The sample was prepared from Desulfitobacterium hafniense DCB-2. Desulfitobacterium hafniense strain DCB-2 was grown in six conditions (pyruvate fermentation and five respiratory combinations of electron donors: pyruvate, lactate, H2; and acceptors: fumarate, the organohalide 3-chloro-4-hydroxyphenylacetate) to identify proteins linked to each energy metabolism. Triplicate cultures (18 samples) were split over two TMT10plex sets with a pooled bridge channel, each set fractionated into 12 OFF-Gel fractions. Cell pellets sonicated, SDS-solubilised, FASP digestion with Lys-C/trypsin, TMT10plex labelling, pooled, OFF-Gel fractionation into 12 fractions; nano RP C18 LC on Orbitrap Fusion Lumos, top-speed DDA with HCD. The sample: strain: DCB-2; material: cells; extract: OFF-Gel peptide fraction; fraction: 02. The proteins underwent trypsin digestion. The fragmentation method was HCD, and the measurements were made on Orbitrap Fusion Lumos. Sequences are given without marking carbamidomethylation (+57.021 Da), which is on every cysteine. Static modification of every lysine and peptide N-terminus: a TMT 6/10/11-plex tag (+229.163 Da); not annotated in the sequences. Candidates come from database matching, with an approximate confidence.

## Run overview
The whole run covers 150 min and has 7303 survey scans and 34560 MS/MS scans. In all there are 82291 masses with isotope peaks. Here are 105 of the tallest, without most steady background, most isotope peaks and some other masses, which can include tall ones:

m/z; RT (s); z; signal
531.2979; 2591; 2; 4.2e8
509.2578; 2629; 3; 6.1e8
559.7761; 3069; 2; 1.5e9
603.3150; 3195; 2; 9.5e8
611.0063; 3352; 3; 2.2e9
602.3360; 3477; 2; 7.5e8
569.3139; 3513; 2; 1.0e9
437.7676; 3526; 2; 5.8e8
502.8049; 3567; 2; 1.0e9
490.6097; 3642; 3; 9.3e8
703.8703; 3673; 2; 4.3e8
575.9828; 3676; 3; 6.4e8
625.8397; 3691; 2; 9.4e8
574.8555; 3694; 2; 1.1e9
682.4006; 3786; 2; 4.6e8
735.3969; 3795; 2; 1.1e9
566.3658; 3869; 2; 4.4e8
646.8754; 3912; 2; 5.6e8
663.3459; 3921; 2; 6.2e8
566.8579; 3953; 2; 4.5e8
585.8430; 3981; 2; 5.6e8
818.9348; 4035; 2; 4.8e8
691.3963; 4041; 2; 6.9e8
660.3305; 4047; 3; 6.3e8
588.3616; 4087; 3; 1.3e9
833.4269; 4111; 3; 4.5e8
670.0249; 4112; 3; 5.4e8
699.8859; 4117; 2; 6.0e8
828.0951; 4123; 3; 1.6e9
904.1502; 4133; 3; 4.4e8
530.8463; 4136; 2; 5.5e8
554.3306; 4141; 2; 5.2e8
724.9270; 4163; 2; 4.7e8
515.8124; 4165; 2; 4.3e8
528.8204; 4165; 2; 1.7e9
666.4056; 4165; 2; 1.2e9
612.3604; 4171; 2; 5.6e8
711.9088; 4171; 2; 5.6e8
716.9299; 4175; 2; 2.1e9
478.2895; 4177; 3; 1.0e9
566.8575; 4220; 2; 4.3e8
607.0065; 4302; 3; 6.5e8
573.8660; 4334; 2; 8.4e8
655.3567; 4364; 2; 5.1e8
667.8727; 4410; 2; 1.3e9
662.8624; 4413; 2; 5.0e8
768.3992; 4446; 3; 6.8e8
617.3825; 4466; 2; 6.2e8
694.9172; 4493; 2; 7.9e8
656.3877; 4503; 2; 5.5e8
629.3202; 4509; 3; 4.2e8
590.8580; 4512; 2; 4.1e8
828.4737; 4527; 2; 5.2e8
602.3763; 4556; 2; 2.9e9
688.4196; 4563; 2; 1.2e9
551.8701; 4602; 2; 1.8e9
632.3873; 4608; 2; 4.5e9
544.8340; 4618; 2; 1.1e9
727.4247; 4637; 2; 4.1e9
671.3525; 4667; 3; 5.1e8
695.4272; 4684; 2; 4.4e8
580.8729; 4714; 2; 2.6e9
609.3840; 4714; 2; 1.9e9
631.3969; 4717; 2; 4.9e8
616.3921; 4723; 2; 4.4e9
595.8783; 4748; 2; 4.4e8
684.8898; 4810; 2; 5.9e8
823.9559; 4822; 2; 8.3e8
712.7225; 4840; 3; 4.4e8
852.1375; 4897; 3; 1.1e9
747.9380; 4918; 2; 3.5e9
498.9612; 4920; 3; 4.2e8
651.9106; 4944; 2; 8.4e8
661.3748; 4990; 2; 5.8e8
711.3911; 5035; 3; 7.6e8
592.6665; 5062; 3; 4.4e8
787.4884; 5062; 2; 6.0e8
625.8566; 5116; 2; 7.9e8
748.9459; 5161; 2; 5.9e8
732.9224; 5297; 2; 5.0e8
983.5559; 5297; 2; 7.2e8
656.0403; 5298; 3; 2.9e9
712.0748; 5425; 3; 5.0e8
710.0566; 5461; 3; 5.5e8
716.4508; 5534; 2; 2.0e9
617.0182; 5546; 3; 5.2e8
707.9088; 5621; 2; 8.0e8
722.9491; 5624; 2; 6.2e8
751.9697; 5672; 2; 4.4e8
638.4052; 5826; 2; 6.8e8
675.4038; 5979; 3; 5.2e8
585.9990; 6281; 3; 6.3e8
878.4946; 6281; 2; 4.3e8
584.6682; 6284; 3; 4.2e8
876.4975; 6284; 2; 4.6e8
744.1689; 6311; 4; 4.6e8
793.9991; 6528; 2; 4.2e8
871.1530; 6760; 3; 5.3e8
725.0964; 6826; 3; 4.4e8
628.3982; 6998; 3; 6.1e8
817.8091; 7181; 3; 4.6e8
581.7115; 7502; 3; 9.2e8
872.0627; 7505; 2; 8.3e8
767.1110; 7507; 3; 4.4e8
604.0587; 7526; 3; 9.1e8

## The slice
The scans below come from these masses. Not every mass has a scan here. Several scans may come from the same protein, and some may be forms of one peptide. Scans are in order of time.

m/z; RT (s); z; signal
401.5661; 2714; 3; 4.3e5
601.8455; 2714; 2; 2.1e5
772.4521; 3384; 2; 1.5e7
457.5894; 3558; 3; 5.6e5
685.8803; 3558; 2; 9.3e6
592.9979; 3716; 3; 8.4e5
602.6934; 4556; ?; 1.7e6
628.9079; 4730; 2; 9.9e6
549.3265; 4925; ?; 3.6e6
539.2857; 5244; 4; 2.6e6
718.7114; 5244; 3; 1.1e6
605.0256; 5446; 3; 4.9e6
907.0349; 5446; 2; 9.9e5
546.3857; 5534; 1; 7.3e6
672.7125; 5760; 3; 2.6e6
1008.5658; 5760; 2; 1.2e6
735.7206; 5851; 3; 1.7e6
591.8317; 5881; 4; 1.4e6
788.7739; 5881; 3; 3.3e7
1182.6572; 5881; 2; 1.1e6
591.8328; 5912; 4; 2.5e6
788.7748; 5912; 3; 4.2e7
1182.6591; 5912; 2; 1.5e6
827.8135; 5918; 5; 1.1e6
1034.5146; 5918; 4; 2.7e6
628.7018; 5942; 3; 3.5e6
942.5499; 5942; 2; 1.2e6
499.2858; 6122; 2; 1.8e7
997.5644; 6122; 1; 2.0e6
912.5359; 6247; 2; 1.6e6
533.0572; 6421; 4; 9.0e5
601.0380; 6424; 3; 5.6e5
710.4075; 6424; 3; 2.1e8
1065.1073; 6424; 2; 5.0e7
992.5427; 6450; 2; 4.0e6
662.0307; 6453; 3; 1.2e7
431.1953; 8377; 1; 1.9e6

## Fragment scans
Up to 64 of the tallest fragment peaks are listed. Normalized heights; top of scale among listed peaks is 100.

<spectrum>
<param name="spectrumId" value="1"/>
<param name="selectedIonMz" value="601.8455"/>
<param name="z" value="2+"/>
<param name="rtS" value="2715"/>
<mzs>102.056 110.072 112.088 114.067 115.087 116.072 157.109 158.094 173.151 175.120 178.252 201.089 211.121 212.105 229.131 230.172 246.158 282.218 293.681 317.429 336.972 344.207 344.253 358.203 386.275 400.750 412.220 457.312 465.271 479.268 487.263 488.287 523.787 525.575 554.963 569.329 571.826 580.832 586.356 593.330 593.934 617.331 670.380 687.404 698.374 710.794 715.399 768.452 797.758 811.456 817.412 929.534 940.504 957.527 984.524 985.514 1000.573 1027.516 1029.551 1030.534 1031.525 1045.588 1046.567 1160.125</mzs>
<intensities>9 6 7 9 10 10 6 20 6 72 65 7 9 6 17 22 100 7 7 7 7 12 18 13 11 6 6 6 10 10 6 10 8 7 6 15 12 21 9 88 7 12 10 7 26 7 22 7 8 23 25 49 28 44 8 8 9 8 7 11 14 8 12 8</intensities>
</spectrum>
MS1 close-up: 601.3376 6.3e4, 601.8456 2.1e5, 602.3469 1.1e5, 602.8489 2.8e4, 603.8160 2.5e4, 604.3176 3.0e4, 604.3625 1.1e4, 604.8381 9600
Rank 1: RAEELEAR
Confidence: 0.98
Protein: Helicase domain protein (Dhaf_0637, B8FV56)
Peak labels:
102.056 → imm E
112.088 → imm R-NH3
157.109 → y1-H2O
158.094 → y1-NH3
175.120 → y1
201.089 → internal AE
229.131 → y2-NH3
230.172 → tag ion
246.158 → y2
358.203 → b4^2
386.275 → b1
457.312 → b2
479.268 → b6^2
488.287 → y4
569.329 → b3-NH3
586.356 → b3
593.330 → p-NH3^2
617.331 → y5
687.404 → a4
698.374 → b4-NH3
715.399 → b4
811.456 → b5-NH3
817.412 → y7
929.534 → a6
940.504 → b6-NH3
957.527 → b6

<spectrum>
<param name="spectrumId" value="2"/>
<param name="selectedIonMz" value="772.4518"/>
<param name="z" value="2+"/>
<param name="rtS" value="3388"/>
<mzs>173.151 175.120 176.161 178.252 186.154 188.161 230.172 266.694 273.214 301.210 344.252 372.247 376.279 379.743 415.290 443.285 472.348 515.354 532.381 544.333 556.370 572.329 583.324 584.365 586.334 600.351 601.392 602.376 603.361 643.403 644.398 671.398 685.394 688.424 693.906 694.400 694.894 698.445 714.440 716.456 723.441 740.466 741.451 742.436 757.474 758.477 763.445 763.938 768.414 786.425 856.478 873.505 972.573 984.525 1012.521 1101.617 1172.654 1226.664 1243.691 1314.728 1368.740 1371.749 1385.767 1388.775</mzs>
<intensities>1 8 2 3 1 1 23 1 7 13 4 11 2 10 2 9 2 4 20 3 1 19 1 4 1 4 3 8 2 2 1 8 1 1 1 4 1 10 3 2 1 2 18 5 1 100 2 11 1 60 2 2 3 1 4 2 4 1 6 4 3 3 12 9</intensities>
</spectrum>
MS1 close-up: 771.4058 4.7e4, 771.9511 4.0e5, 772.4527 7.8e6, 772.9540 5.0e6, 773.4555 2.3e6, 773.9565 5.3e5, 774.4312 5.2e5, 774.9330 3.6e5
Rank 1: AAAEVDPEKR
Confidence: 0.99
Protein: Extracellular solute-binding protein family 5 (Dhaf_3016, B8FZX8)
Peak labels:
175.120 → y1
230.172 → tag ion
273.214 → a1
301.210 → b1
344.252 → a2
372.247 → b2
415.290 → a3
443.285 → b3
515.354 → y2-NH3
532.381 → y2
544.333 → a4
572.329 → b4
584.365 → internal PEK
643.403 → a5
644.398 → y3-NH3
671.398 → b5
685.394 → b9^2
740.466 → y4-H2O
741.451 → y4-NH3
758.477 → y4
763.445 → p-H2O^2
763.938 → p-NH3^2
768.414 → b6-H2O
786.425 → b6
856.478 → y5-NH3
873.505 → y5
972.573 → y6
984.525 → a8
1012.521 → b8
1101.617 → y7
1172.654 → y8
1226.664 → y9-NH3
1243.691 → y9

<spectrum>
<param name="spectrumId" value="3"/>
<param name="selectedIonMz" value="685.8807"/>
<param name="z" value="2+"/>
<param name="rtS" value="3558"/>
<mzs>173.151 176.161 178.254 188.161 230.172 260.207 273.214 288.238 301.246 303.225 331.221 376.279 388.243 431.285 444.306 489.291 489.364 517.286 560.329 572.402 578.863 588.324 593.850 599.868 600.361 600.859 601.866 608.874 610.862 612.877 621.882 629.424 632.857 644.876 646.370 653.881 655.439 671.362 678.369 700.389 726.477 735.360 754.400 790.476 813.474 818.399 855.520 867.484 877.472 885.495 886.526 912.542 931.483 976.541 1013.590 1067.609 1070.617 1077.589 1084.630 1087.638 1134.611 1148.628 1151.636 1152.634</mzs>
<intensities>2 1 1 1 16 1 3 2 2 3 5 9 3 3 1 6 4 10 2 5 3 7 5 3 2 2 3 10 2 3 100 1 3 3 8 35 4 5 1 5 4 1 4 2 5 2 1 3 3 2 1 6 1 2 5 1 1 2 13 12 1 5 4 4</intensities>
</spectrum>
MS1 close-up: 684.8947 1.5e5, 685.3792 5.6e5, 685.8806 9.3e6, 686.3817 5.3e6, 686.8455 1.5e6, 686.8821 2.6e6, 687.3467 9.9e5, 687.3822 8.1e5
Rank 1: TGEAM(+15.99)M(+15.99)IK
Confidence: 0.90
Protein: Extracellular solute-binding protein family 5 (Dhaf_3016, B8FZX8)
Peak labels:
230.172 → tag ion
303.225 → a1
331.221 → b1
376.279 → y1
388.243 → b2
489.291 → a3
489.364 → y2
517.286 → b3
560.329 → a4
572.402 → y3-CH4SO
588.324 → b4
653.881 → p-CH4SO^2
671.362 → b5-CH4SO
735.360 → b5
790.476 → y5-CH4SO
818.399 → b6-CH4SO
931.483 → b7-CH4SO
976.541 → y7-CH4SO

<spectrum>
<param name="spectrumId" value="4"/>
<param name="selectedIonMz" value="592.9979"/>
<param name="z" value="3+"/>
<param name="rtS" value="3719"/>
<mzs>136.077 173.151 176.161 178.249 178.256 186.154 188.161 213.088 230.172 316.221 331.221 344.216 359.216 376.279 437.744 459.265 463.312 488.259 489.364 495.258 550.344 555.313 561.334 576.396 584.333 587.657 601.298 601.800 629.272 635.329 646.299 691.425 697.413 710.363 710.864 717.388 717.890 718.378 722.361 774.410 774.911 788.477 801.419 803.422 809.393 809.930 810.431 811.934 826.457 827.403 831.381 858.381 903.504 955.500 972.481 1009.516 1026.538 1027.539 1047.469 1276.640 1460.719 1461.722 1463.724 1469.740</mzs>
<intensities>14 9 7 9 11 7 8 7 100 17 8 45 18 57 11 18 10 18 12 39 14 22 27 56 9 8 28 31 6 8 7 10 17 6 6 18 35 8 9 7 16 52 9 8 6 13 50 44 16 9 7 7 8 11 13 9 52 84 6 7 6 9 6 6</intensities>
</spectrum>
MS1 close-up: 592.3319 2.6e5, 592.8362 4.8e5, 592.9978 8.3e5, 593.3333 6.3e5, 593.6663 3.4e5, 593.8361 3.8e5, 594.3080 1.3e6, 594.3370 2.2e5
Rank 1: NPNYRDPDSIK
Confidence: 0.99
Protein: Extracellular solute-binding protein family 5 (Dhaf_3016, B8FZX8)
Peak labels:
136.077 → imm Y
230.172 → tag ion
316.221 → a1
344.216 → b1
376.279 → y1
437.744 → b5^2
489.364 → y2
495.258 → b6^2
555.313 → b3
576.396 → y3
601.298 → b8^2
601.800 → b8^2 13C
646.299 → internal PNYRD
691.425 → y4
717.388 → y10^2
718.378 → b4
788.477 → y5
903.504 → y6
972.481 → b6-NH3

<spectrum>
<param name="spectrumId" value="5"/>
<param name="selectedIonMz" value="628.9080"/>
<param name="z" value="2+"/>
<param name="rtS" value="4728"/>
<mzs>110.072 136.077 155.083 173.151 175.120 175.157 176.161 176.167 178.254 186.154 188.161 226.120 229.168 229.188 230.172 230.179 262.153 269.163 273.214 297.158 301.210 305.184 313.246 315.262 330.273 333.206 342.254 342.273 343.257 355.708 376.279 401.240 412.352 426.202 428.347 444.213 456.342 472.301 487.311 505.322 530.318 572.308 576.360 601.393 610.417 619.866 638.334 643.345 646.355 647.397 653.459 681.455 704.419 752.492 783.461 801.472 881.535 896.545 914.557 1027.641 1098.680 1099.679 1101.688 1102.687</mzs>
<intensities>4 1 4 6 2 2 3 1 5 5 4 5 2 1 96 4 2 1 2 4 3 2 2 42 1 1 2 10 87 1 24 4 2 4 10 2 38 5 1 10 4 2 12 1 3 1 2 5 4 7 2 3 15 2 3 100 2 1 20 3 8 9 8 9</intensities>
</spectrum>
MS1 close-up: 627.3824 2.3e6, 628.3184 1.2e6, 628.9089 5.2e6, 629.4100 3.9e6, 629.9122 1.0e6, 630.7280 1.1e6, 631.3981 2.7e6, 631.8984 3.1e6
Rank 1: IIPGAAEK
Confidence: 0.99
Protein: Extracellular solute-binding protein family 5 (Dhaf_3016, B8FZX8)
Peak labels:
155.083 → internal PG
226.120 → internal PGA
230.172 → tag ion
297.158 → internal PGAA
315.262 → a1
343.257 → b1
376.279 → y1
401.240 → y6^2
426.202 → internal PGAAE
428.347 → a2
456.342 → b2
487.311 → y2-H2O
505.322 → y2
576.360 → y3
610.417 → b4
647.397 → y4
653.459 → a5
681.455 → b5
704.419 → y5
752.492 → b6
783.461 → y6-H2O
801.472 → y6
881.535 → b7
896.545 → y7-H2O
914.557 → y7

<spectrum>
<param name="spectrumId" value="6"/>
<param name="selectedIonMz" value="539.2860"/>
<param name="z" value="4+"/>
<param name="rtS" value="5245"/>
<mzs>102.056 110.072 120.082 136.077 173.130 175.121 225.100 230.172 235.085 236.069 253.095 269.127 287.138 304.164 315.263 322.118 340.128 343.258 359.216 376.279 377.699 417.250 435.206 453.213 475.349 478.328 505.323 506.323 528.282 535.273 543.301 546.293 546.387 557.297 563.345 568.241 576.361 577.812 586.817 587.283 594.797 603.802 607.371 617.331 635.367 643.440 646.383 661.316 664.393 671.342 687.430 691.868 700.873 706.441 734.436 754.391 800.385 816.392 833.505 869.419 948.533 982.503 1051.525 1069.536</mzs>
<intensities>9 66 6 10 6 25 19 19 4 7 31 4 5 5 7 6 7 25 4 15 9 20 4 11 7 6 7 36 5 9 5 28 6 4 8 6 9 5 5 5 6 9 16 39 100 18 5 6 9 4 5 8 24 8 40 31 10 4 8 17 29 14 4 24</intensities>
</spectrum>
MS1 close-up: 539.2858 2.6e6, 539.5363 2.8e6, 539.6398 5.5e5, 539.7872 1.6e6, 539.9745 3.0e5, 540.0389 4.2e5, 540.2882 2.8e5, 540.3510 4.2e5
Rank 1: LYEVVDHSLDHAELER
Confidence: 0.99
Protein: Helicase domain protein (Dhaf_0637, B8FV56)
Peak labels:
102.056 → imm E
110.072 → imm H
136.077 → imm Y
175.121 → y1
225.100 → internal HS
230.172 → tag ion
253.095 → internal DH
287.138 → y2-NH3
304.164 → y2
315.263 → a1
322.118 → internal DHS-H2O
340.128 → internal DHS
343.258 → b1
377.699 → y6^2
417.250 → y3
453.213 → internal DHSL
478.328 → a2
506.323 → b2
528.282 → y4-H2O
535.273 → y9^2
543.301 → b7^2
546.293 → y4
577.812 → b8-H2O^2
586.817 → b8^2
594.797 → y10-H2O^2
603.802 → y10^2
607.371 → a3
617.331 → y5
635.367 → b3
661.316 → y11^2
691.868 → b10-H2O^2
700.873 → b10^2
706.441 → a4
734.436 → b4
754.391 → y6
816.392 → y14-NH3^2
833.505 → b5
869.419 → y7
948.533 → b6
982.503 → y8
1051.525 → y9-H2O
1069.536 → y9

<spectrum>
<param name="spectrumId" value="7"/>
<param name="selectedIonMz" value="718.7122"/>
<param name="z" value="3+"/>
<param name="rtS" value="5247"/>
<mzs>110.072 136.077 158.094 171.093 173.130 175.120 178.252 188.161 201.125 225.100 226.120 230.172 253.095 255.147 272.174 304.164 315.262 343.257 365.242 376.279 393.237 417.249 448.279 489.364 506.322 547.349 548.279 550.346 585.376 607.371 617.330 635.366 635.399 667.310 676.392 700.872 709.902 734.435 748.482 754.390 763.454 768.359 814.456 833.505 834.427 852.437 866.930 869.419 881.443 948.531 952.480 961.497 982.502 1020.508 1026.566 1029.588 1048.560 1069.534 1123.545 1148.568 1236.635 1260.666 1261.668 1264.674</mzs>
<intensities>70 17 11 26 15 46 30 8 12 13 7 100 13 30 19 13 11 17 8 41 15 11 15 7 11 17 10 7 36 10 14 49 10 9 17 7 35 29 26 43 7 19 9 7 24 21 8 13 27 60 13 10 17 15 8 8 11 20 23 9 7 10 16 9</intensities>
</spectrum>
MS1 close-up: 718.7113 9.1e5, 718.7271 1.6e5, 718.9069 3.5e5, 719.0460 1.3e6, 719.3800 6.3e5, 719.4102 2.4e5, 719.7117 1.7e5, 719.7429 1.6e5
The same neutral mass as scan 6, in a different charge state and at about the same time. Recurring here: scan 6's y1, y2, y3, y5, y6, y7, y8 and y9.
Rank 1: LYEVVDHSLDHAELER
Confidence: 0.99
Protein: Helicase domain protein (Dhaf_0637, B8FV56)
Peak labels:
110.072 → imm H
136.077 → imm Y
158.094 → y1-NH3
175.120 → y1
230.172 → tag ion
304.164 → y2
315.262 → a1
343.257 → b1
417.249 → y3
506.322 → b2
607.371 → a3
617.330 → y5
635.366 → b3
700.872 → b10^2
734.435 → b4
754.390 → y6
833.505 → b5
869.419 → y7
948.531 → b6
982.502 → y8
1069.534 → y9
Likely co-fragmented peptide: IVNEEM(+15.99)VALM(+15.99)GGVSSK, charge 3, m/z 718.73; its peaks: y1 376.279, y3 550.346, y6 763.454, b5 814.456, b6 961.497

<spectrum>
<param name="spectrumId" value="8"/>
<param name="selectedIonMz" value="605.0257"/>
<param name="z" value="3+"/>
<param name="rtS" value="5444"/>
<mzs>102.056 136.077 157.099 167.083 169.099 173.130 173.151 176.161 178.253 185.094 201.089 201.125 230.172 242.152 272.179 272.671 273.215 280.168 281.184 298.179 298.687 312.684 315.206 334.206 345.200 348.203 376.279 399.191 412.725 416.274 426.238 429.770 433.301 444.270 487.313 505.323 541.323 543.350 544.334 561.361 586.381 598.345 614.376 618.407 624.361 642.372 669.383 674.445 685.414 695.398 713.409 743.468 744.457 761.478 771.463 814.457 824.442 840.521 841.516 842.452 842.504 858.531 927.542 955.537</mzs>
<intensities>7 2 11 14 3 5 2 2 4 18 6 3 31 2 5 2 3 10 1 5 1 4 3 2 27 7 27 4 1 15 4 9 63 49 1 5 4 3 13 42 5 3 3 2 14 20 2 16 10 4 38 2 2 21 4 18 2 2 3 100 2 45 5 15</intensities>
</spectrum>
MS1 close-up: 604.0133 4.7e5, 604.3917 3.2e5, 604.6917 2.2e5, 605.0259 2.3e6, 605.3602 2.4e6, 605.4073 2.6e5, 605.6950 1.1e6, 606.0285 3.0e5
Rank 1: DVPTAEIPSLQGK
Confidence: 0.99
Protein: Extracellular solute-binding protein family 5 (Dhaf_3016, B8FZX8)
Peak labels:
102.056 → imm E
157.099 → internal PS-CO
167.083 → internal PS-H2O
173.130 → internal SL-CO
185.094 → internal PS
201.089 → internal AE
201.125 → internal SL
230.172 → tag ion
242.152 → internal LQ
272.671 → y3-NH3^2
280.168 → internal VPT-H2O
281.184 → y3^2
298.179 → internal VPT
345.200 → b1
376.279 → y1
399.191 → internal PTAE
416.274 → a2
426.238 → internal PSLQ
429.770 → y6^2
433.301 → y2
444.270 → b2
541.323 → b3
543.350 → y3-H2O
544.334 → y3-NH3
561.361 → y3
614.376 → a4
624.361 → b4-H2O
642.372 → b4
674.445 → y4
685.414 → a5
695.398 → b5-H2O
713.409 → b5
743.468 → y5-H2O
744.457 → y5-NH3
761.478 → y5
814.457 → a6
824.442 → b6-H2O
840.521 → y6-H2O
842.452 → b6
858.531 → y6
927.542 → a7
955.537 → b7

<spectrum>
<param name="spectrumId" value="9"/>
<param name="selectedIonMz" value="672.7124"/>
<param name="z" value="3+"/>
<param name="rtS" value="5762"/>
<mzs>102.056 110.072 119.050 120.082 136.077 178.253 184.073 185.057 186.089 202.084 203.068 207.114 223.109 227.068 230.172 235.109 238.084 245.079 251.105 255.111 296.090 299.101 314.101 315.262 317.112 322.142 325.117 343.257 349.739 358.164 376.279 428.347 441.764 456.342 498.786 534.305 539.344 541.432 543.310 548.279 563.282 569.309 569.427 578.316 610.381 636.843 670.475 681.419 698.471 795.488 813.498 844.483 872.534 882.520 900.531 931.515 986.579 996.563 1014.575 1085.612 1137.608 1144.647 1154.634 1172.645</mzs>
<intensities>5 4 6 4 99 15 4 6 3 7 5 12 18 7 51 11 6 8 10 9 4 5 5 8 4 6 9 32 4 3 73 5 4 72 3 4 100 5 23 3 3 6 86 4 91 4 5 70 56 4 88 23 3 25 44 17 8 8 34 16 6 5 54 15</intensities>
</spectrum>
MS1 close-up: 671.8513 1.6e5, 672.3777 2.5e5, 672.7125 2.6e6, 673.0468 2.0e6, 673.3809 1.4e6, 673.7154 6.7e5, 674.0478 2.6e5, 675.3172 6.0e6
Rank 1: LLIEDSNASYAAYK
Confidence: 0.99
Protein: Extracellular solute-binding protein family 5 (Dhaf_3016, B8FZX8)
Peak labels:
102.056 → imm E
136.077 → imm Y
184.073 → internal SN-H2O
185.057 → internal DS-H2O
186.089 → internal NA
202.084 → internal SN
203.068 → internal DS
207.114 → internal YA-CO
223.109 → internal SY-CO
227.068 → internal ED-H2O
230.172 → tag ion
235.109 → internal YA
245.079 → internal ED
251.105 → internal SY
299.101 → internal DSN-H2O
315.262 → a1
317.112 → internal DSN
322.142 → internal ASY
343.257 → b1
358.164 → internal IED
376.279 → y1
428.347 → a2
456.342 → b2
539.344 → y2
541.432 → a3
569.427 → b3
610.381 → y3
670.475 → a4
681.419 → y4
698.471 → b4
795.488 → b5-H2O
813.498 → b5
844.483 → y5
872.534 → a6
882.520 → b6-H2O
900.531 → b6
931.515 → y6
986.579 → a7
996.563 → b7-H2O
1014.575 → b7
1085.612 → b8
1144.647 → a9
1154.634 → b9-H2O
1172.645 → b9

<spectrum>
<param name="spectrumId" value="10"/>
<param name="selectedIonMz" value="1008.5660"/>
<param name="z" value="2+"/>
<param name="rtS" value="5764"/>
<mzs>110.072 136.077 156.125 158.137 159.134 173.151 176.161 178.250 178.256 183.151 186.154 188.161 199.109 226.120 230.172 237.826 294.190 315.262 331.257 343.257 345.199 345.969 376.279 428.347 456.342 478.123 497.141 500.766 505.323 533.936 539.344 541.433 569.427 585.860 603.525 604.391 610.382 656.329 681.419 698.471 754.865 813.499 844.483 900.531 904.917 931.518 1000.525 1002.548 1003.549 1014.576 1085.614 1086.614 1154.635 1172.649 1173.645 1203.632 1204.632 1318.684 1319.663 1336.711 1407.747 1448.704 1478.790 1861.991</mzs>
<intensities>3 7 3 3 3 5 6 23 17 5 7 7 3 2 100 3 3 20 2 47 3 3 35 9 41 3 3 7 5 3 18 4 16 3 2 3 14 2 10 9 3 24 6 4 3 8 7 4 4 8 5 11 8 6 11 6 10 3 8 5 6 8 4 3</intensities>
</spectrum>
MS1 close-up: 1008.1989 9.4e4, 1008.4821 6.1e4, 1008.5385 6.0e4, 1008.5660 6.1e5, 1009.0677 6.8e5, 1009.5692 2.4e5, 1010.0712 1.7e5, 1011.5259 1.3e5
Same neutral mass as scan 9, in a different charge state and at about the same time. Shared peaks include scan 9's b8, b9, y1, y2, y3, y4, y5 and y6.
Rank 1: LLIEDSNASYAAYK
Confidence: 0.99
Protein: Extracellular solute-binding protein family 5 (Dhaf_3016, B8FZX8)
Peak labels:
136.077 → imm Y
230.172 → tag ion
315.262 → a1
343.257 → b1
376.279 → y1
428.347 → a2
456.342 → b2
539.344 → y2
541.433 → a3
569.427 → b3
610.382 → y3
681.419 → y4
698.471 → b4
813.499 → b5
844.483 → y5
900.531 → b6
931.518 → y6
1002.548 → y7
1003.549 → y7 13C
1014.576 → b7
1085.614 → b8
1154.635 → b9-H2O
1172.649 → b9
1203.632 → y9
1318.684 → b10-NH3

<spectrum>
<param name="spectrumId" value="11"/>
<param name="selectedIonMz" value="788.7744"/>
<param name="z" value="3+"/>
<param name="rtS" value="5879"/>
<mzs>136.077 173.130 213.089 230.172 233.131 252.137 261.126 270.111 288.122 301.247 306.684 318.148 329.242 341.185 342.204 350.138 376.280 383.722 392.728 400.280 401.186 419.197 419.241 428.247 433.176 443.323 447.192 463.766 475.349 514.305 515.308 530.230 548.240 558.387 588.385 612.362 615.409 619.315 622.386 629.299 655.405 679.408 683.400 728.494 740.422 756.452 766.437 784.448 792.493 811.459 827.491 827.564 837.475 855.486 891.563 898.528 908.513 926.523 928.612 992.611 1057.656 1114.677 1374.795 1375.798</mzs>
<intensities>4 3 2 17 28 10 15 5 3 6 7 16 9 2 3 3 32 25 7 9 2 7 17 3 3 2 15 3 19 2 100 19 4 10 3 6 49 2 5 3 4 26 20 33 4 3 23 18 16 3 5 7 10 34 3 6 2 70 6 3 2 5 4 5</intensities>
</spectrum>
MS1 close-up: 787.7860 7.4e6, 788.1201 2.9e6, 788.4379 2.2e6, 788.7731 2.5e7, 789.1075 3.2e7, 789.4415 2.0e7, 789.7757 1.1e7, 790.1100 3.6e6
Rank 1: VADPATAAPYGETVLGM(+15.99)VK
Confidence: 0.99
Protein: Extracellular solute-binding protein family 5 (Dhaf_3016, B8FZX8)
Peak labels:
136.077 → imm Y
213.089 → internal DP
230.172 → tag ion
233.131 → internal PY-CO
261.126 → internal PY
270.111 → internal GET-H2O
288.122 → internal GET
301.247 → a1
318.148 → internal PYG
329.242 → b1
341.185 → internal PATA
350.138 → internal YGE
376.280 → y1
400.280 → b2
447.192 → internal PYGE
475.349 → y2
515.308 → b3
548.240 → internal PYGET
558.387 → y3-CH4SO
612.362 → b4
615.409 → y4-CH4SO
622.386 → y3
655.405 → a5
679.408 → y4
683.400 → b5
728.494 → y5-CH4SO
756.452 → a6
766.437 → b6-H2O
784.448 → b6
792.493 → y5
827.491 → a7
827.564 → y6-CH4SO
837.475 → b7-H2O
855.486 → b7
891.563 → y6
898.528 → a8
908.513 → b8-H2O
926.523 → b8
928.612 → y7-CH4SO
992.611 → y7
1057.656 → y8-CH4SO
1114.677 → y9-CH4SO
1374.795 → y11-CH4SO
1375.798 → y11-CH4SO 13C

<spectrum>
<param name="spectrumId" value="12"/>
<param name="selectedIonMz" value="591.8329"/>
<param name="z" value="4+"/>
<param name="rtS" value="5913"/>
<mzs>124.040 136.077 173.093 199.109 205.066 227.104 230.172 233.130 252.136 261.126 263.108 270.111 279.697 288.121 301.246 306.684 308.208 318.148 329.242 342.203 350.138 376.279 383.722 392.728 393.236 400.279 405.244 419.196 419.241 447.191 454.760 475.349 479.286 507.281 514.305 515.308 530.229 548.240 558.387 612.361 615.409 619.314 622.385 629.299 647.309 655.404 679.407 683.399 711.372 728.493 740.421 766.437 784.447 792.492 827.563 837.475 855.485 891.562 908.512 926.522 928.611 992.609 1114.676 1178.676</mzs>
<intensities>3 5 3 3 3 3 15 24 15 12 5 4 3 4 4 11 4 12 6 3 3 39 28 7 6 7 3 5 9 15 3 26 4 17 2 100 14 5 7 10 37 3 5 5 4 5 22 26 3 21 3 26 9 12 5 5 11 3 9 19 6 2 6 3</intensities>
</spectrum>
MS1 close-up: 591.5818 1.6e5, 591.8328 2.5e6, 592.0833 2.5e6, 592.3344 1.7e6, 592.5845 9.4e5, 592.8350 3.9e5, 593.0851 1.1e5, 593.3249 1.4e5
Same neutral mass as scan 11, in a different charge state. Recurring here: that scan's b8, y1, y2, y3, y4, y5, y6 and y7.
Rank 1: VADPATAAPYGETVLGM(+15.99)VK
Confidence: 0.99
Protein: Extracellular solute-binding protein family 5 (Dhaf_3016, B8FZX8)
Peak labels:
136.077 → imm Y
173.093 → internal AT
205.066 → internal GM(+15.99)
230.172 → tag ion
233.130 → internal PY-CO
261.126 → internal PY
270.111 → internal GET-H2O
288.121 → internal GET
301.246 → a1
318.148 → internal PYG
329.242 → b1
350.138 → internal YGE
376.279 → y1
400.279 → b2
447.191 → internal PYGE
475.349 → y2
515.308 → b3
548.240 → internal PYGET
558.387 → y3-CH4SO
612.361 → b4
615.409 → y4-CH4SO
622.385 → y3
647.309 → internal PYGETV
655.404 → a5
679.407 → y4
683.399 → b5
728.493 → y5-CH4SO
766.437 → b6-H2O
784.447 → b6
792.492 → y5
827.563 → y6-CH4SO
837.475 → b7-H2O
855.485 → b7
891.562 → y6
908.512 → b8-H2O
926.522 → b8
928.611 → y7-CH4SO
992.609 → y7
1114.676 → y9-CH4SO
1178.676 → y9

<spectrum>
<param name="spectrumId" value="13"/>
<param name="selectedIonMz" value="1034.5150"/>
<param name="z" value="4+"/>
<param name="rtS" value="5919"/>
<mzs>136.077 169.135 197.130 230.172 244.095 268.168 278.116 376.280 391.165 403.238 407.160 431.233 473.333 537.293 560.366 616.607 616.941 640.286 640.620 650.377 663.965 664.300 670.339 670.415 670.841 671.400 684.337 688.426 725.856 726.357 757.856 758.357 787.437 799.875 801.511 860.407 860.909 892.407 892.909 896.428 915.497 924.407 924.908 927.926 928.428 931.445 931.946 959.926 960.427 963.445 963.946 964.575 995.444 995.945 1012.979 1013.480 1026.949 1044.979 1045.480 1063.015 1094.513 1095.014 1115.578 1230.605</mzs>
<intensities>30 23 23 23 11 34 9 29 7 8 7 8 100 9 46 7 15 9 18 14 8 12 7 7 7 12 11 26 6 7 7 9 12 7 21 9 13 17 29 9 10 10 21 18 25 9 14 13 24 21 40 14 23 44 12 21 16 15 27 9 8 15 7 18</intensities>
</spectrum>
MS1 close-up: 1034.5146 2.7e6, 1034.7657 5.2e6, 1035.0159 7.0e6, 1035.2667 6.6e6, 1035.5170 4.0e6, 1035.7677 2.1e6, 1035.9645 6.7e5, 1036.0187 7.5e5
Rank 1: SGYLHQAEDHM(+15.99)M(+15.99)ADAAVVPVAYYNEFYLQSPK
Confidence: 0.99
Protein: Extracellular solute-binding protein family 5 (Dhaf_3016, B8FZX8)
Peak labels:
136.077 → imm Y
169.135 → internal VP-CO
197.130 → internal VP
230.172 → tag ion
244.095 → internal NE
268.168 → internal PVA
278.116 → internal YN
376.280 → y1
391.165 → internal NEF
407.160 → internal YNE
431.233 → internal PVAY
473.333 → y2
537.293 → b3
560.366 → y3
616.607 → b14^3
616.941 → b14^3 13C
640.286 → b15^3
640.620 → b15^3 13C
650.377 → b4
663.965 → b16^3
664.300 → b16^3 13C
670.415 → y4-H2O
671.400 → y4-NH3
684.337 → b10^2
688.426 → y4
757.856 → b11^2
758.357 → b11^2 13C
787.437 → b5
801.511 → y5
915.497 → b6
924.407 → b14^2
924.908 → b14^2 13C
959.926 → b15^2
960.427 → b15^2 13C
964.575 → y6
995.444 → b16^2
995.945 → b16^2 13C
1044.979 → b17^2
1045.480 → b17^2 13C
1094.513 → b18^2
1095.014 → b18^2 13C
1115.578 → b8
1230.605 → b9

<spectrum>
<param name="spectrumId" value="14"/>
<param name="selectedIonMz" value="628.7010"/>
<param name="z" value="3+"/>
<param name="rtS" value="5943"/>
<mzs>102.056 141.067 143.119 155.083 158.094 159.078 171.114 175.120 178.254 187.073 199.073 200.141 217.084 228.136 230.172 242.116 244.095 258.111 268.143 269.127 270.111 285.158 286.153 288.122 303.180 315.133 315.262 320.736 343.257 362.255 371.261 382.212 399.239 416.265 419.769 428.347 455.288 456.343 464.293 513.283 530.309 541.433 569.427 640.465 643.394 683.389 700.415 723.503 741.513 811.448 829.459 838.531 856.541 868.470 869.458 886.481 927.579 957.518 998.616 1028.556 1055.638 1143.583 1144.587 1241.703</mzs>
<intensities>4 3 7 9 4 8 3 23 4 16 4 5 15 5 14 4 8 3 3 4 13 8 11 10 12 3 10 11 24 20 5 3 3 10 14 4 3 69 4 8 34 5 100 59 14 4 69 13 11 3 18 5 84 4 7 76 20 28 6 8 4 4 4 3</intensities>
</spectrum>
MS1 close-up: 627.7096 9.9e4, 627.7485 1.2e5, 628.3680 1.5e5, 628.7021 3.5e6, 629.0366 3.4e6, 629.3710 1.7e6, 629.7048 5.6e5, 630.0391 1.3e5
Rank 1: ILIATDAAGEGINLQR
Confidence: 0.99
Protein: Helicase domain protein (Dhaf_0637, B8FV56)
Peak labels:
102.056 → imm E
143.119 → internal GI-CO
158.094 → y1-NH3
159.078 → internal DA-CO
171.114 → internal GI
175.120 → y1
187.073 → internal DA
199.073 → internal TD-H2O
200.141 → internal IN-CO
217.084 → internal TD
228.136 → internal IN
230.172 → tag ion
244.095 → internal GEG
258.111 → internal DAA
270.111 → internal ATD-H2O
285.158 → internal GIN
286.153 → y2-NH3
288.122 → internal ATD
303.180 → y2
315.133 → internal DAAG
315.262 → a1
343.257 → b1
399.239 → y3-NH3
416.265 → y3
428.347 → a2
456.343 → b2
513.283 → y4-NH3
530.309 → y4
541.433 → a3
569.427 → b3
640.465 → b4
643.394 → y5
683.389 → y6-NH3
700.415 → y6
723.503 → b5-H2O
741.513 → b5
811.448 → y7-H2O
829.459 → y7
838.531 → b6-H2O
856.541 → b6
868.470 → y8-H2O
869.458 → y8-NH3
886.481 → y8
927.579 → b7
957.518 → y9
998.616 → b8
1028.556 → y10
1055.638 → b9
1143.583 → y11
1144.587 → y11 13C
1241.703 → b11

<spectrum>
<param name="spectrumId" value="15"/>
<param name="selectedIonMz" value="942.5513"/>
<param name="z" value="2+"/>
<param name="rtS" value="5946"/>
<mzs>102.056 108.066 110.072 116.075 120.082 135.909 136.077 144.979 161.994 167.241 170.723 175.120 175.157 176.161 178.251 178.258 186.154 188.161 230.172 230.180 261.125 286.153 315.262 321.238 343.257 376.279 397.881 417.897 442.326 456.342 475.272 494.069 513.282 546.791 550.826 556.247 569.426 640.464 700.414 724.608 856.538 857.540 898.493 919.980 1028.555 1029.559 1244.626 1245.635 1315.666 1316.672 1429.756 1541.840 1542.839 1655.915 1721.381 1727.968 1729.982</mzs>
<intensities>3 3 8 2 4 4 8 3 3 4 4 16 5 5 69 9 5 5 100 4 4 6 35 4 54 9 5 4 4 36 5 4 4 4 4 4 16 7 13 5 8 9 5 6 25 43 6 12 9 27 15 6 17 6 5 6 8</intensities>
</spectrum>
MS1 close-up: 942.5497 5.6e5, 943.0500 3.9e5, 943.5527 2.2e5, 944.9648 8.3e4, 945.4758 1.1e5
The same neutral mass as scan 14, at another charge and at about the same time. Recurring here: scan 14's b1, b2, b3, b4, b6, y1, y6 and y10.
Rank 1: ILIATDAAGEGINLQR
Confidence: 0.90
Protein: Helicase domain protein (Dhaf_0637, B8FV56)
Peak labels:
102.056 → imm E
175.120 → y1
230.172 → tag ion
286.153 → y2-NH3
315.262 → a1
343.257 → b1
456.342 → b2
513.282 → y4-NH3
569.426 → b3
640.464 → b4
700.414 → y6
856.538 → b6
857.540 → b6 13C
1028.555 → y10
1244.626 → y12
1315.666 → y13
1541.840 → y15

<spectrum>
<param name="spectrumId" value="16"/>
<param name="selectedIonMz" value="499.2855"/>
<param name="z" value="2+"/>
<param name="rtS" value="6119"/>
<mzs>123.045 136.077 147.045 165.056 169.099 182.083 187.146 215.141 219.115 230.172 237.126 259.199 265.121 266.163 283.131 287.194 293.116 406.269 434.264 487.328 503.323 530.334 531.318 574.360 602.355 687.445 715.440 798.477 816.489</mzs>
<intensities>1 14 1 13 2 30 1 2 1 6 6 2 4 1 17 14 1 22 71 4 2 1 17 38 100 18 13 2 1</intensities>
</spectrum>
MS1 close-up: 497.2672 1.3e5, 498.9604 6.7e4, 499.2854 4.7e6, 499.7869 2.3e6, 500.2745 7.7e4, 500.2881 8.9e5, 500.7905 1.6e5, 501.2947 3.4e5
Rank 1: GFPAITY
Confidence: 0.99
Protein: Extracellular solute-binding protein family 5 (Dhaf_3016, B8FZX8)
Peak labels:
136.077 → imm Y
169.099 → internal PA
182.083 → y1
187.146 → internal IT-CO
215.141 → internal IT
230.172 → tag ion
259.199 → a1
265.121 → y2-H2O
283.131 → y2
287.194 → b1
406.269 → a2
434.264 → b2
503.323 → a3
531.318 → b3
574.360 → a4
602.355 → b4
687.445 → a5
715.440 → b5
798.477 → b6-H2O
816.489 → b6

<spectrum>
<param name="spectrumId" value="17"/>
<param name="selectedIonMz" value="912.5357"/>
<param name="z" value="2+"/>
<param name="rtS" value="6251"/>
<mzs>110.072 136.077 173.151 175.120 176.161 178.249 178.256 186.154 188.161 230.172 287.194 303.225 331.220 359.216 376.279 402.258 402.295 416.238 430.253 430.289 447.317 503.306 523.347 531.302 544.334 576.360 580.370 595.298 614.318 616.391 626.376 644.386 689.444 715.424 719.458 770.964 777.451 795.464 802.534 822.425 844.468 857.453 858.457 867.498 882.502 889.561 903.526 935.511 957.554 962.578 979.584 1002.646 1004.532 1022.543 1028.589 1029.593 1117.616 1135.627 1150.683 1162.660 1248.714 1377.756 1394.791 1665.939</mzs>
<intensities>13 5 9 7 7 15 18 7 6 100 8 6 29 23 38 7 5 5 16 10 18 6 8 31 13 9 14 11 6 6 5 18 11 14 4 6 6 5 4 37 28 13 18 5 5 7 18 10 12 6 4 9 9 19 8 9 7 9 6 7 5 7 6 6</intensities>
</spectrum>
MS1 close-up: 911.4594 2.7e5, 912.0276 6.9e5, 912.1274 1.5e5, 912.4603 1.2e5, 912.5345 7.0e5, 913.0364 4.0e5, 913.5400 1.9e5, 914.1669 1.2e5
Rank 1: TVNYDLSLLEAK
Confidence: 0.99
Protein: Helicase domain protein (Dhaf_0637, B8FV56)
Peak labels:
136.077 → imm Y
230.172 → tag ion
303.225 → a1
331.220 → b1
376.279 → y1
402.295 → a2
430.289 → b2
447.317 → y2
544.334 → b3
576.360 → y3
689.444 → y4
802.534 → y5
822.425 → b5
889.561 → y6
903.526 → p-H2O^2
935.511 → b6
1002.646 → y7
1004.532 → b7-H2O
1022.543 → b7
1117.616 → b8-H2O
1135.627 → b8
1248.714 → b9
1377.756 → b10
1394.791 → y10

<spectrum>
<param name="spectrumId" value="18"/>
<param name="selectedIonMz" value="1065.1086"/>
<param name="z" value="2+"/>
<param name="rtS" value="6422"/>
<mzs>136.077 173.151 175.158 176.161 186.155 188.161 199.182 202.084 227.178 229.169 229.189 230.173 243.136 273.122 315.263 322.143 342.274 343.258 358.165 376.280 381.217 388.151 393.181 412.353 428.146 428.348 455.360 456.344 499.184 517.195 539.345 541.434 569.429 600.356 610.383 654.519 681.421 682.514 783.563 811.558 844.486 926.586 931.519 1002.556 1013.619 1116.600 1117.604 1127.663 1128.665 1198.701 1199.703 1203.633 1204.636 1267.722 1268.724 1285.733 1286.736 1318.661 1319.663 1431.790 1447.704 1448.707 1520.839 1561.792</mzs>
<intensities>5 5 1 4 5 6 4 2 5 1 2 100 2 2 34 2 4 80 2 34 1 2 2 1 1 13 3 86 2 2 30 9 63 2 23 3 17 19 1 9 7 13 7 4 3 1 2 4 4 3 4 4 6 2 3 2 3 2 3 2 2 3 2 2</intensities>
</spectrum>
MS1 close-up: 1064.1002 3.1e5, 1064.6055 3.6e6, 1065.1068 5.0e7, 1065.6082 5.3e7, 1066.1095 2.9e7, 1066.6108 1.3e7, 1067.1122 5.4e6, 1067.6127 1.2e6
Relative to scan 10, the neutral mass is about 113.09 Da heavier. Recurring here: that scan's y1, y2, y3, y4, y5, y6, y7 and y9. Shifted by that mass: that scan's b4 to 811.558 (b5 here), b5 to 926.586 (b6 here), b6 to 1013.619 (b7 here), b7 to 1127.663 (b8 here), b8 to 1198.701 (b9 here).
Rank 1: LLLIEDSNASYAAYK
Confidence: 0.99
Protein: Extracellular solute-binding protein family 5 (Dhaf_3016, B8FZX8)
Peak labels:
136.077 → imm Y
199.182 → internal LL-CO
202.084 → internal SN
227.178 → internal LL
230.173 → tag ion
243.136 → internal IE
273.122 → internal SNA
315.263 → a1
322.143 → internal ASY
343.258 → b1
358.165 → internal IED
376.280 → y1
388.151 → internal DSNA
393.181 → internal ASYA
428.348 → a2
456.344 → b2
539.345 → y2
541.434 → a3
569.429 → b3
610.383 → y3
654.519 → a4
681.421 → y4
682.514 → b4
783.563 → a5
811.558 → b5
844.486 → y5
926.586 → b6
931.519 → y6
1002.556 → y7
1013.619 → b7
1116.600 → y8
1117.604 → y8 13C
1127.663 → b8
1128.665 → b8 13C
1198.701 → b9
1199.703 → b9 13C
1203.633 → y9
1204.636 → y9 13C
1267.722 → b10-H2O
1285.733 → b10
1286.736 → b10 13C
1318.661 → y10
1319.663 → y10 13C
1447.704 → y11

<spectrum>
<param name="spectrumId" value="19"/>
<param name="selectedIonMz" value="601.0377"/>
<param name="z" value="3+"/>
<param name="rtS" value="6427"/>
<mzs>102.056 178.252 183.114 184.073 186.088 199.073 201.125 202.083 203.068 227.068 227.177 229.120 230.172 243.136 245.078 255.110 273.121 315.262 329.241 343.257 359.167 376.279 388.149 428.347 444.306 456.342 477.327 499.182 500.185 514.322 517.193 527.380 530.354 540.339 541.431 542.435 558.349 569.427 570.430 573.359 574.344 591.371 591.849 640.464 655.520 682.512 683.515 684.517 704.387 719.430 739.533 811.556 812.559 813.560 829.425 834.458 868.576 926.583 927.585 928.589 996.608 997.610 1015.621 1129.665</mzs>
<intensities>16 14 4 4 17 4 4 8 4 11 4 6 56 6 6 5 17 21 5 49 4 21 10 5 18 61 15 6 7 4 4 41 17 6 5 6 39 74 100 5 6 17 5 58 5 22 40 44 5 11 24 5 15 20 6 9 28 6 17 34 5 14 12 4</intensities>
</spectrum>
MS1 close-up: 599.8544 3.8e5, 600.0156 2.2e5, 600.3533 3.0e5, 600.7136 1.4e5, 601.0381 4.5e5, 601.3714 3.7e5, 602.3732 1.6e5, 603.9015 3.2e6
Rank 1: ILAIVEVDGANTK
Confidence: 0.99
Protein: Helicase domain protein (Dhaf_0637, B8FV56)
Peak labels:
102.056 → imm E
230.172 → tag ion
315.262 → a1
343.257 → b1
376.279 → y1
428.347 → a2
456.342 → b2
477.327 → y2
527.380 → b3
573.359 → y3-H2O
574.344 → y3-NH3
591.371 → y3
640.464 → b4
719.430 → y5
739.533 → b5
834.458 → y6
868.576 → b6

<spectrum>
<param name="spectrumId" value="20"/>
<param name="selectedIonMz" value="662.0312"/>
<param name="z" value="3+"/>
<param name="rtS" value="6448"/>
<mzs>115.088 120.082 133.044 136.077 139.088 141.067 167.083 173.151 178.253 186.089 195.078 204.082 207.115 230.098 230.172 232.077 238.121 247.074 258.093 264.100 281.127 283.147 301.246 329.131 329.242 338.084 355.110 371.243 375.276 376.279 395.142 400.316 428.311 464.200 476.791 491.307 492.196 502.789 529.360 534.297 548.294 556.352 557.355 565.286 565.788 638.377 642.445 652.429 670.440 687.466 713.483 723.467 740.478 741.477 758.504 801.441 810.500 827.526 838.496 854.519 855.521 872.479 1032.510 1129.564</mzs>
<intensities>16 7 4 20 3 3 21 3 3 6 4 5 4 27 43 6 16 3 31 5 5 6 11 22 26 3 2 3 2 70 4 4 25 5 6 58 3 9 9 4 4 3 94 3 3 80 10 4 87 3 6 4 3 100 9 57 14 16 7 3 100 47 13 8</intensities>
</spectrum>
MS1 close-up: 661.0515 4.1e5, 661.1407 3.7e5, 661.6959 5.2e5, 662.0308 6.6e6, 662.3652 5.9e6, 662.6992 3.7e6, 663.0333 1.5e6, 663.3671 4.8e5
Rank 1: VVELANPCAYFDK
Confidence: 0.99
Protein: Extracellular solute-binding protein family 5 (Dhaf_3016, B8FZX8)
Peak labels:
120.082 → imm F
133.044 → imm C(cam)
136.077 → imm Y
186.089 → internal AN
204.082 → internal CA-CO
230.098 → internal PC-CO
230.172 → tag ion
232.077 → internal CA
258.093 → internal PC
301.246 → a1
329.131 → internal PCA
329.242 → b1
376.279 → y1
395.142 → internal CAY
400.316 → a2
428.311 → b2
491.307 → y2
492.196 → internal PCAY
529.360 → a3
557.355 → b3
565.286 → y7^2
565.788 → y7^2 13C
638.377 → y3
642.445 → a4
652.429 → b4-H2O
670.440 → b4
713.483 → a5
723.467 → b5-H2O
741.477 → b5
801.441 → y4
827.526 → a6
838.496 → b6-NH3
855.521 → b6
872.479 → y5
1032.510 → y6
1129.564 → y7

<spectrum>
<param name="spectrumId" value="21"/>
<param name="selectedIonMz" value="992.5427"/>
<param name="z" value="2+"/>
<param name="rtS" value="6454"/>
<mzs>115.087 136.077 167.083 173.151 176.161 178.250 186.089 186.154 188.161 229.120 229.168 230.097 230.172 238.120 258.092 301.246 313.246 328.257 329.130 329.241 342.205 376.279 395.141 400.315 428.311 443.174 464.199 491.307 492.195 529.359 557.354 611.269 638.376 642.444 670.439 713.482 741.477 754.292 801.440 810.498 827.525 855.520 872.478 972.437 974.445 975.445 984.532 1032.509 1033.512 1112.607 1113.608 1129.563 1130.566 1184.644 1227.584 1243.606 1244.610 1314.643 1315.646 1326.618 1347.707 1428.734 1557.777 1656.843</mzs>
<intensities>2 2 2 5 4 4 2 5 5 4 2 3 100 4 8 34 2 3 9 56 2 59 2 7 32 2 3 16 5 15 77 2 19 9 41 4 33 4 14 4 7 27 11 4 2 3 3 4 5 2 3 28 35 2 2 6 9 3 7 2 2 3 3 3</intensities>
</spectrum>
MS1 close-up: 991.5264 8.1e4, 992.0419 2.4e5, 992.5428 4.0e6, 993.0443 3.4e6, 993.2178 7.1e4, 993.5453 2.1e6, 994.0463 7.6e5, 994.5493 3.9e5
The same neutral mass as scan 20, in a different charge state and at about the same time. The peaks in common include scan 20's b6, y1, y2, y3, y4, y5, y6 and y7.
Rank 1: VVELANPCAYFDK
Confidence: 0.99
Protein: Extracellular solute-binding protein family 5 (Dhaf_3016, B8FZX8)
Peak labels:
136.077 → imm Y
186.089 → internal AN
229.120 → internal VE
230.097 → internal PC-CO
230.172 → tag ion
258.092 → internal PC
301.246 → a1
329.130 → internal PCA
329.241 → b1
342.205 → internal VEL
376.279 → y1
395.141 → internal CAY
400.315 → a2
428.311 → b2
443.174 → internal ANPC
491.307 → y2
492.195 → internal PCAY
529.359 → a3
557.354 → b3
638.376 → y3
642.444 → a4
670.439 → b4
713.482 → a5
741.477 → b5
754.292 → internal PCAYFD
801.440 → y4
827.525 → a6
855.520 → b6
872.478 → y5
1032.509 → y6
1033.512 → y6 13C
1112.607 → b8
1113.608 → b8 13C
1129.563 → y7
1130.566 → y7 13C
1243.606 → y8
1314.643 → y9

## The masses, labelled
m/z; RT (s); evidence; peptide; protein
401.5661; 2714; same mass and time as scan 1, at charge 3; RAEELEAR; Helicase domain protein (B8FV56)
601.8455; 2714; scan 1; RAEELEAR; Helicase domain protein (B8FV56)
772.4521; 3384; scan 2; AAAEVDPEKR; Extracellular solute-binding protein family 5 (B8FZX8)
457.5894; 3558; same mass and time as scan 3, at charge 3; TGEAM(+15.99)M(+15.99)IK; Extracellular solute-binding protein family 5 (B8FZX8)
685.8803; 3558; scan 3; TGEAM(+15.99)M(+15.99)IK; Extracellular solute-binding protein family 5 (B8FZX8)
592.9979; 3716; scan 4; NPNYRDPDSIK; Extracellular solute-binding protein family 5 (B8FZX8)
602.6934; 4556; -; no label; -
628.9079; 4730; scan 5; IIPGAAEK; Extracellular solute-binding protein family 5 (B8FZX8)
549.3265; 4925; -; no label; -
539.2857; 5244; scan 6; LYEVVDHSLDHAELER; Helicase domain protein (B8FV56)
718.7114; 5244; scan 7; LYEVVDHSLDHAELER; Helicase domain protein (B8FV56)
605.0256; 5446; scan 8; DVPTAEIPSLQGK; Extracellular solute-binding protein family 5 (B8FZX8)
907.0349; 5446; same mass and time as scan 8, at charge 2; DVPTAEIPSLQGK; Extracellular solute-binding protein family 5 (B8FZX8)
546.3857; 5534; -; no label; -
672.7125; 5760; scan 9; LLIEDSNASYAAYK; Extracellular solute-binding protein family 5 (B8FZX8)
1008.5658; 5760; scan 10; LLIEDSNASYAAYK; Extracellular solute-binding protein family 5 (B8FZX8)
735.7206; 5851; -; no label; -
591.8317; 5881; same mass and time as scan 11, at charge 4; VADPATAAPYGETVLGM(+15.99)VK; Extracellular solute-binding protein family 5 (B8FZX8)
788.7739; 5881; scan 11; VADPATAAPYGETVLGM(+15.99)VK; Extracellular solute-binding protein family 5 (B8FZX8)
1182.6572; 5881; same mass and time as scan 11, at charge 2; VADPATAAPYGETVLGM(+15.99)VK; Extracellular solute-binding protein family 5 (B8FZX8)
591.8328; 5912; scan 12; VADPATAAPYGETVLGM(+15.99)VK; Extracellular solute-binding protein family 5 (B8FZX8)
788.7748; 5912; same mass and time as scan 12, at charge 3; VADPATAAPYGETVLGM(+15.99)VK; Extracellular solute-binding protein family 5 (B8FZX8)
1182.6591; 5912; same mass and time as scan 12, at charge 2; VADPATAAPYGETVLGM(+15.99)VK; Extracellular solute-binding protein family 5 (B8FZX8)
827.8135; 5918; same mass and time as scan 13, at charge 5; SGYLHQAEDHM(+15.99)M(+15.99)ADAAVVPVAYYNEFYLQSPK; Extracellular solute-binding protein family 5 (B8FZX8)
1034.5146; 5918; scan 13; SGYLHQAEDHM(+15.99)M(+15.99)ADAAVVPVAYYNEFYLQSPK; Extracellular solute-binding protein family 5 (B8FZX8)
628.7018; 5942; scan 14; ILIATDAAGEGINLQR; Helicase domain protein (B8FV56)
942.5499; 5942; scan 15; ILIATDAAGEGINLQR; Helicase domain protein (B8FV56)
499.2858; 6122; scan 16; GFPAITY; Extracellular solute-binding protein family 5 (B8FZX8)
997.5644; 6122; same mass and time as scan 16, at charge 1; GFPAITY; Extracellular solute-binding protein family 5 (B8FZX8)
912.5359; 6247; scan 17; TVNYDLSLLEAK; Helicase domain protein (B8FV56)
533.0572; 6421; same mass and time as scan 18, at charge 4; LLLIEDSNASYAAYK; Extracellular solute-binding protein family 5 (B8FZX8)
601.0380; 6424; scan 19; ILAIVEVDGANTK; Helicase domain protein (B8FV56)
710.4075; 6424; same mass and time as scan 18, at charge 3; LLLIEDSNASYAAYK; Extracellular solute-binding protein family 5 (B8FZX8)
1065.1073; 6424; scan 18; LLLIEDSNASYAAYK; Extracellular solute-binding protein family 5 (B8FZX8)
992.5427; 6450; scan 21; VVELANPCAYFDK; Extracellular solute-binding protein family 5 (B8FZX8)
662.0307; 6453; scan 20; VVELANPCAYFDK; Extracellular solute-binding protein family 5 (B8FZX8)
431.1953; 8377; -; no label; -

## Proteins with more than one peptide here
- Scans 1, 6, 7, 14, 15, 17 and 19: 5 peptides of Helicase domain protein (Dhaf_0637, B8FV56). These scans cover residues 331-342, 555-570, 670-685, 979-986 and 1119-1131 of its 1168 residues.
- Scans 2, 3, 4, 5, 8, 9, 10, 11, 12, 13, 16, 18, 20 and 21: 11 peptides of Extracellular solute-binding protein family 5 (Dhaf_3016, B8FZX8). These scans cover residues 81-88, 126-144, 168-180, 231-241, 247-282, 388-394 and 483-524 of its 545 residues.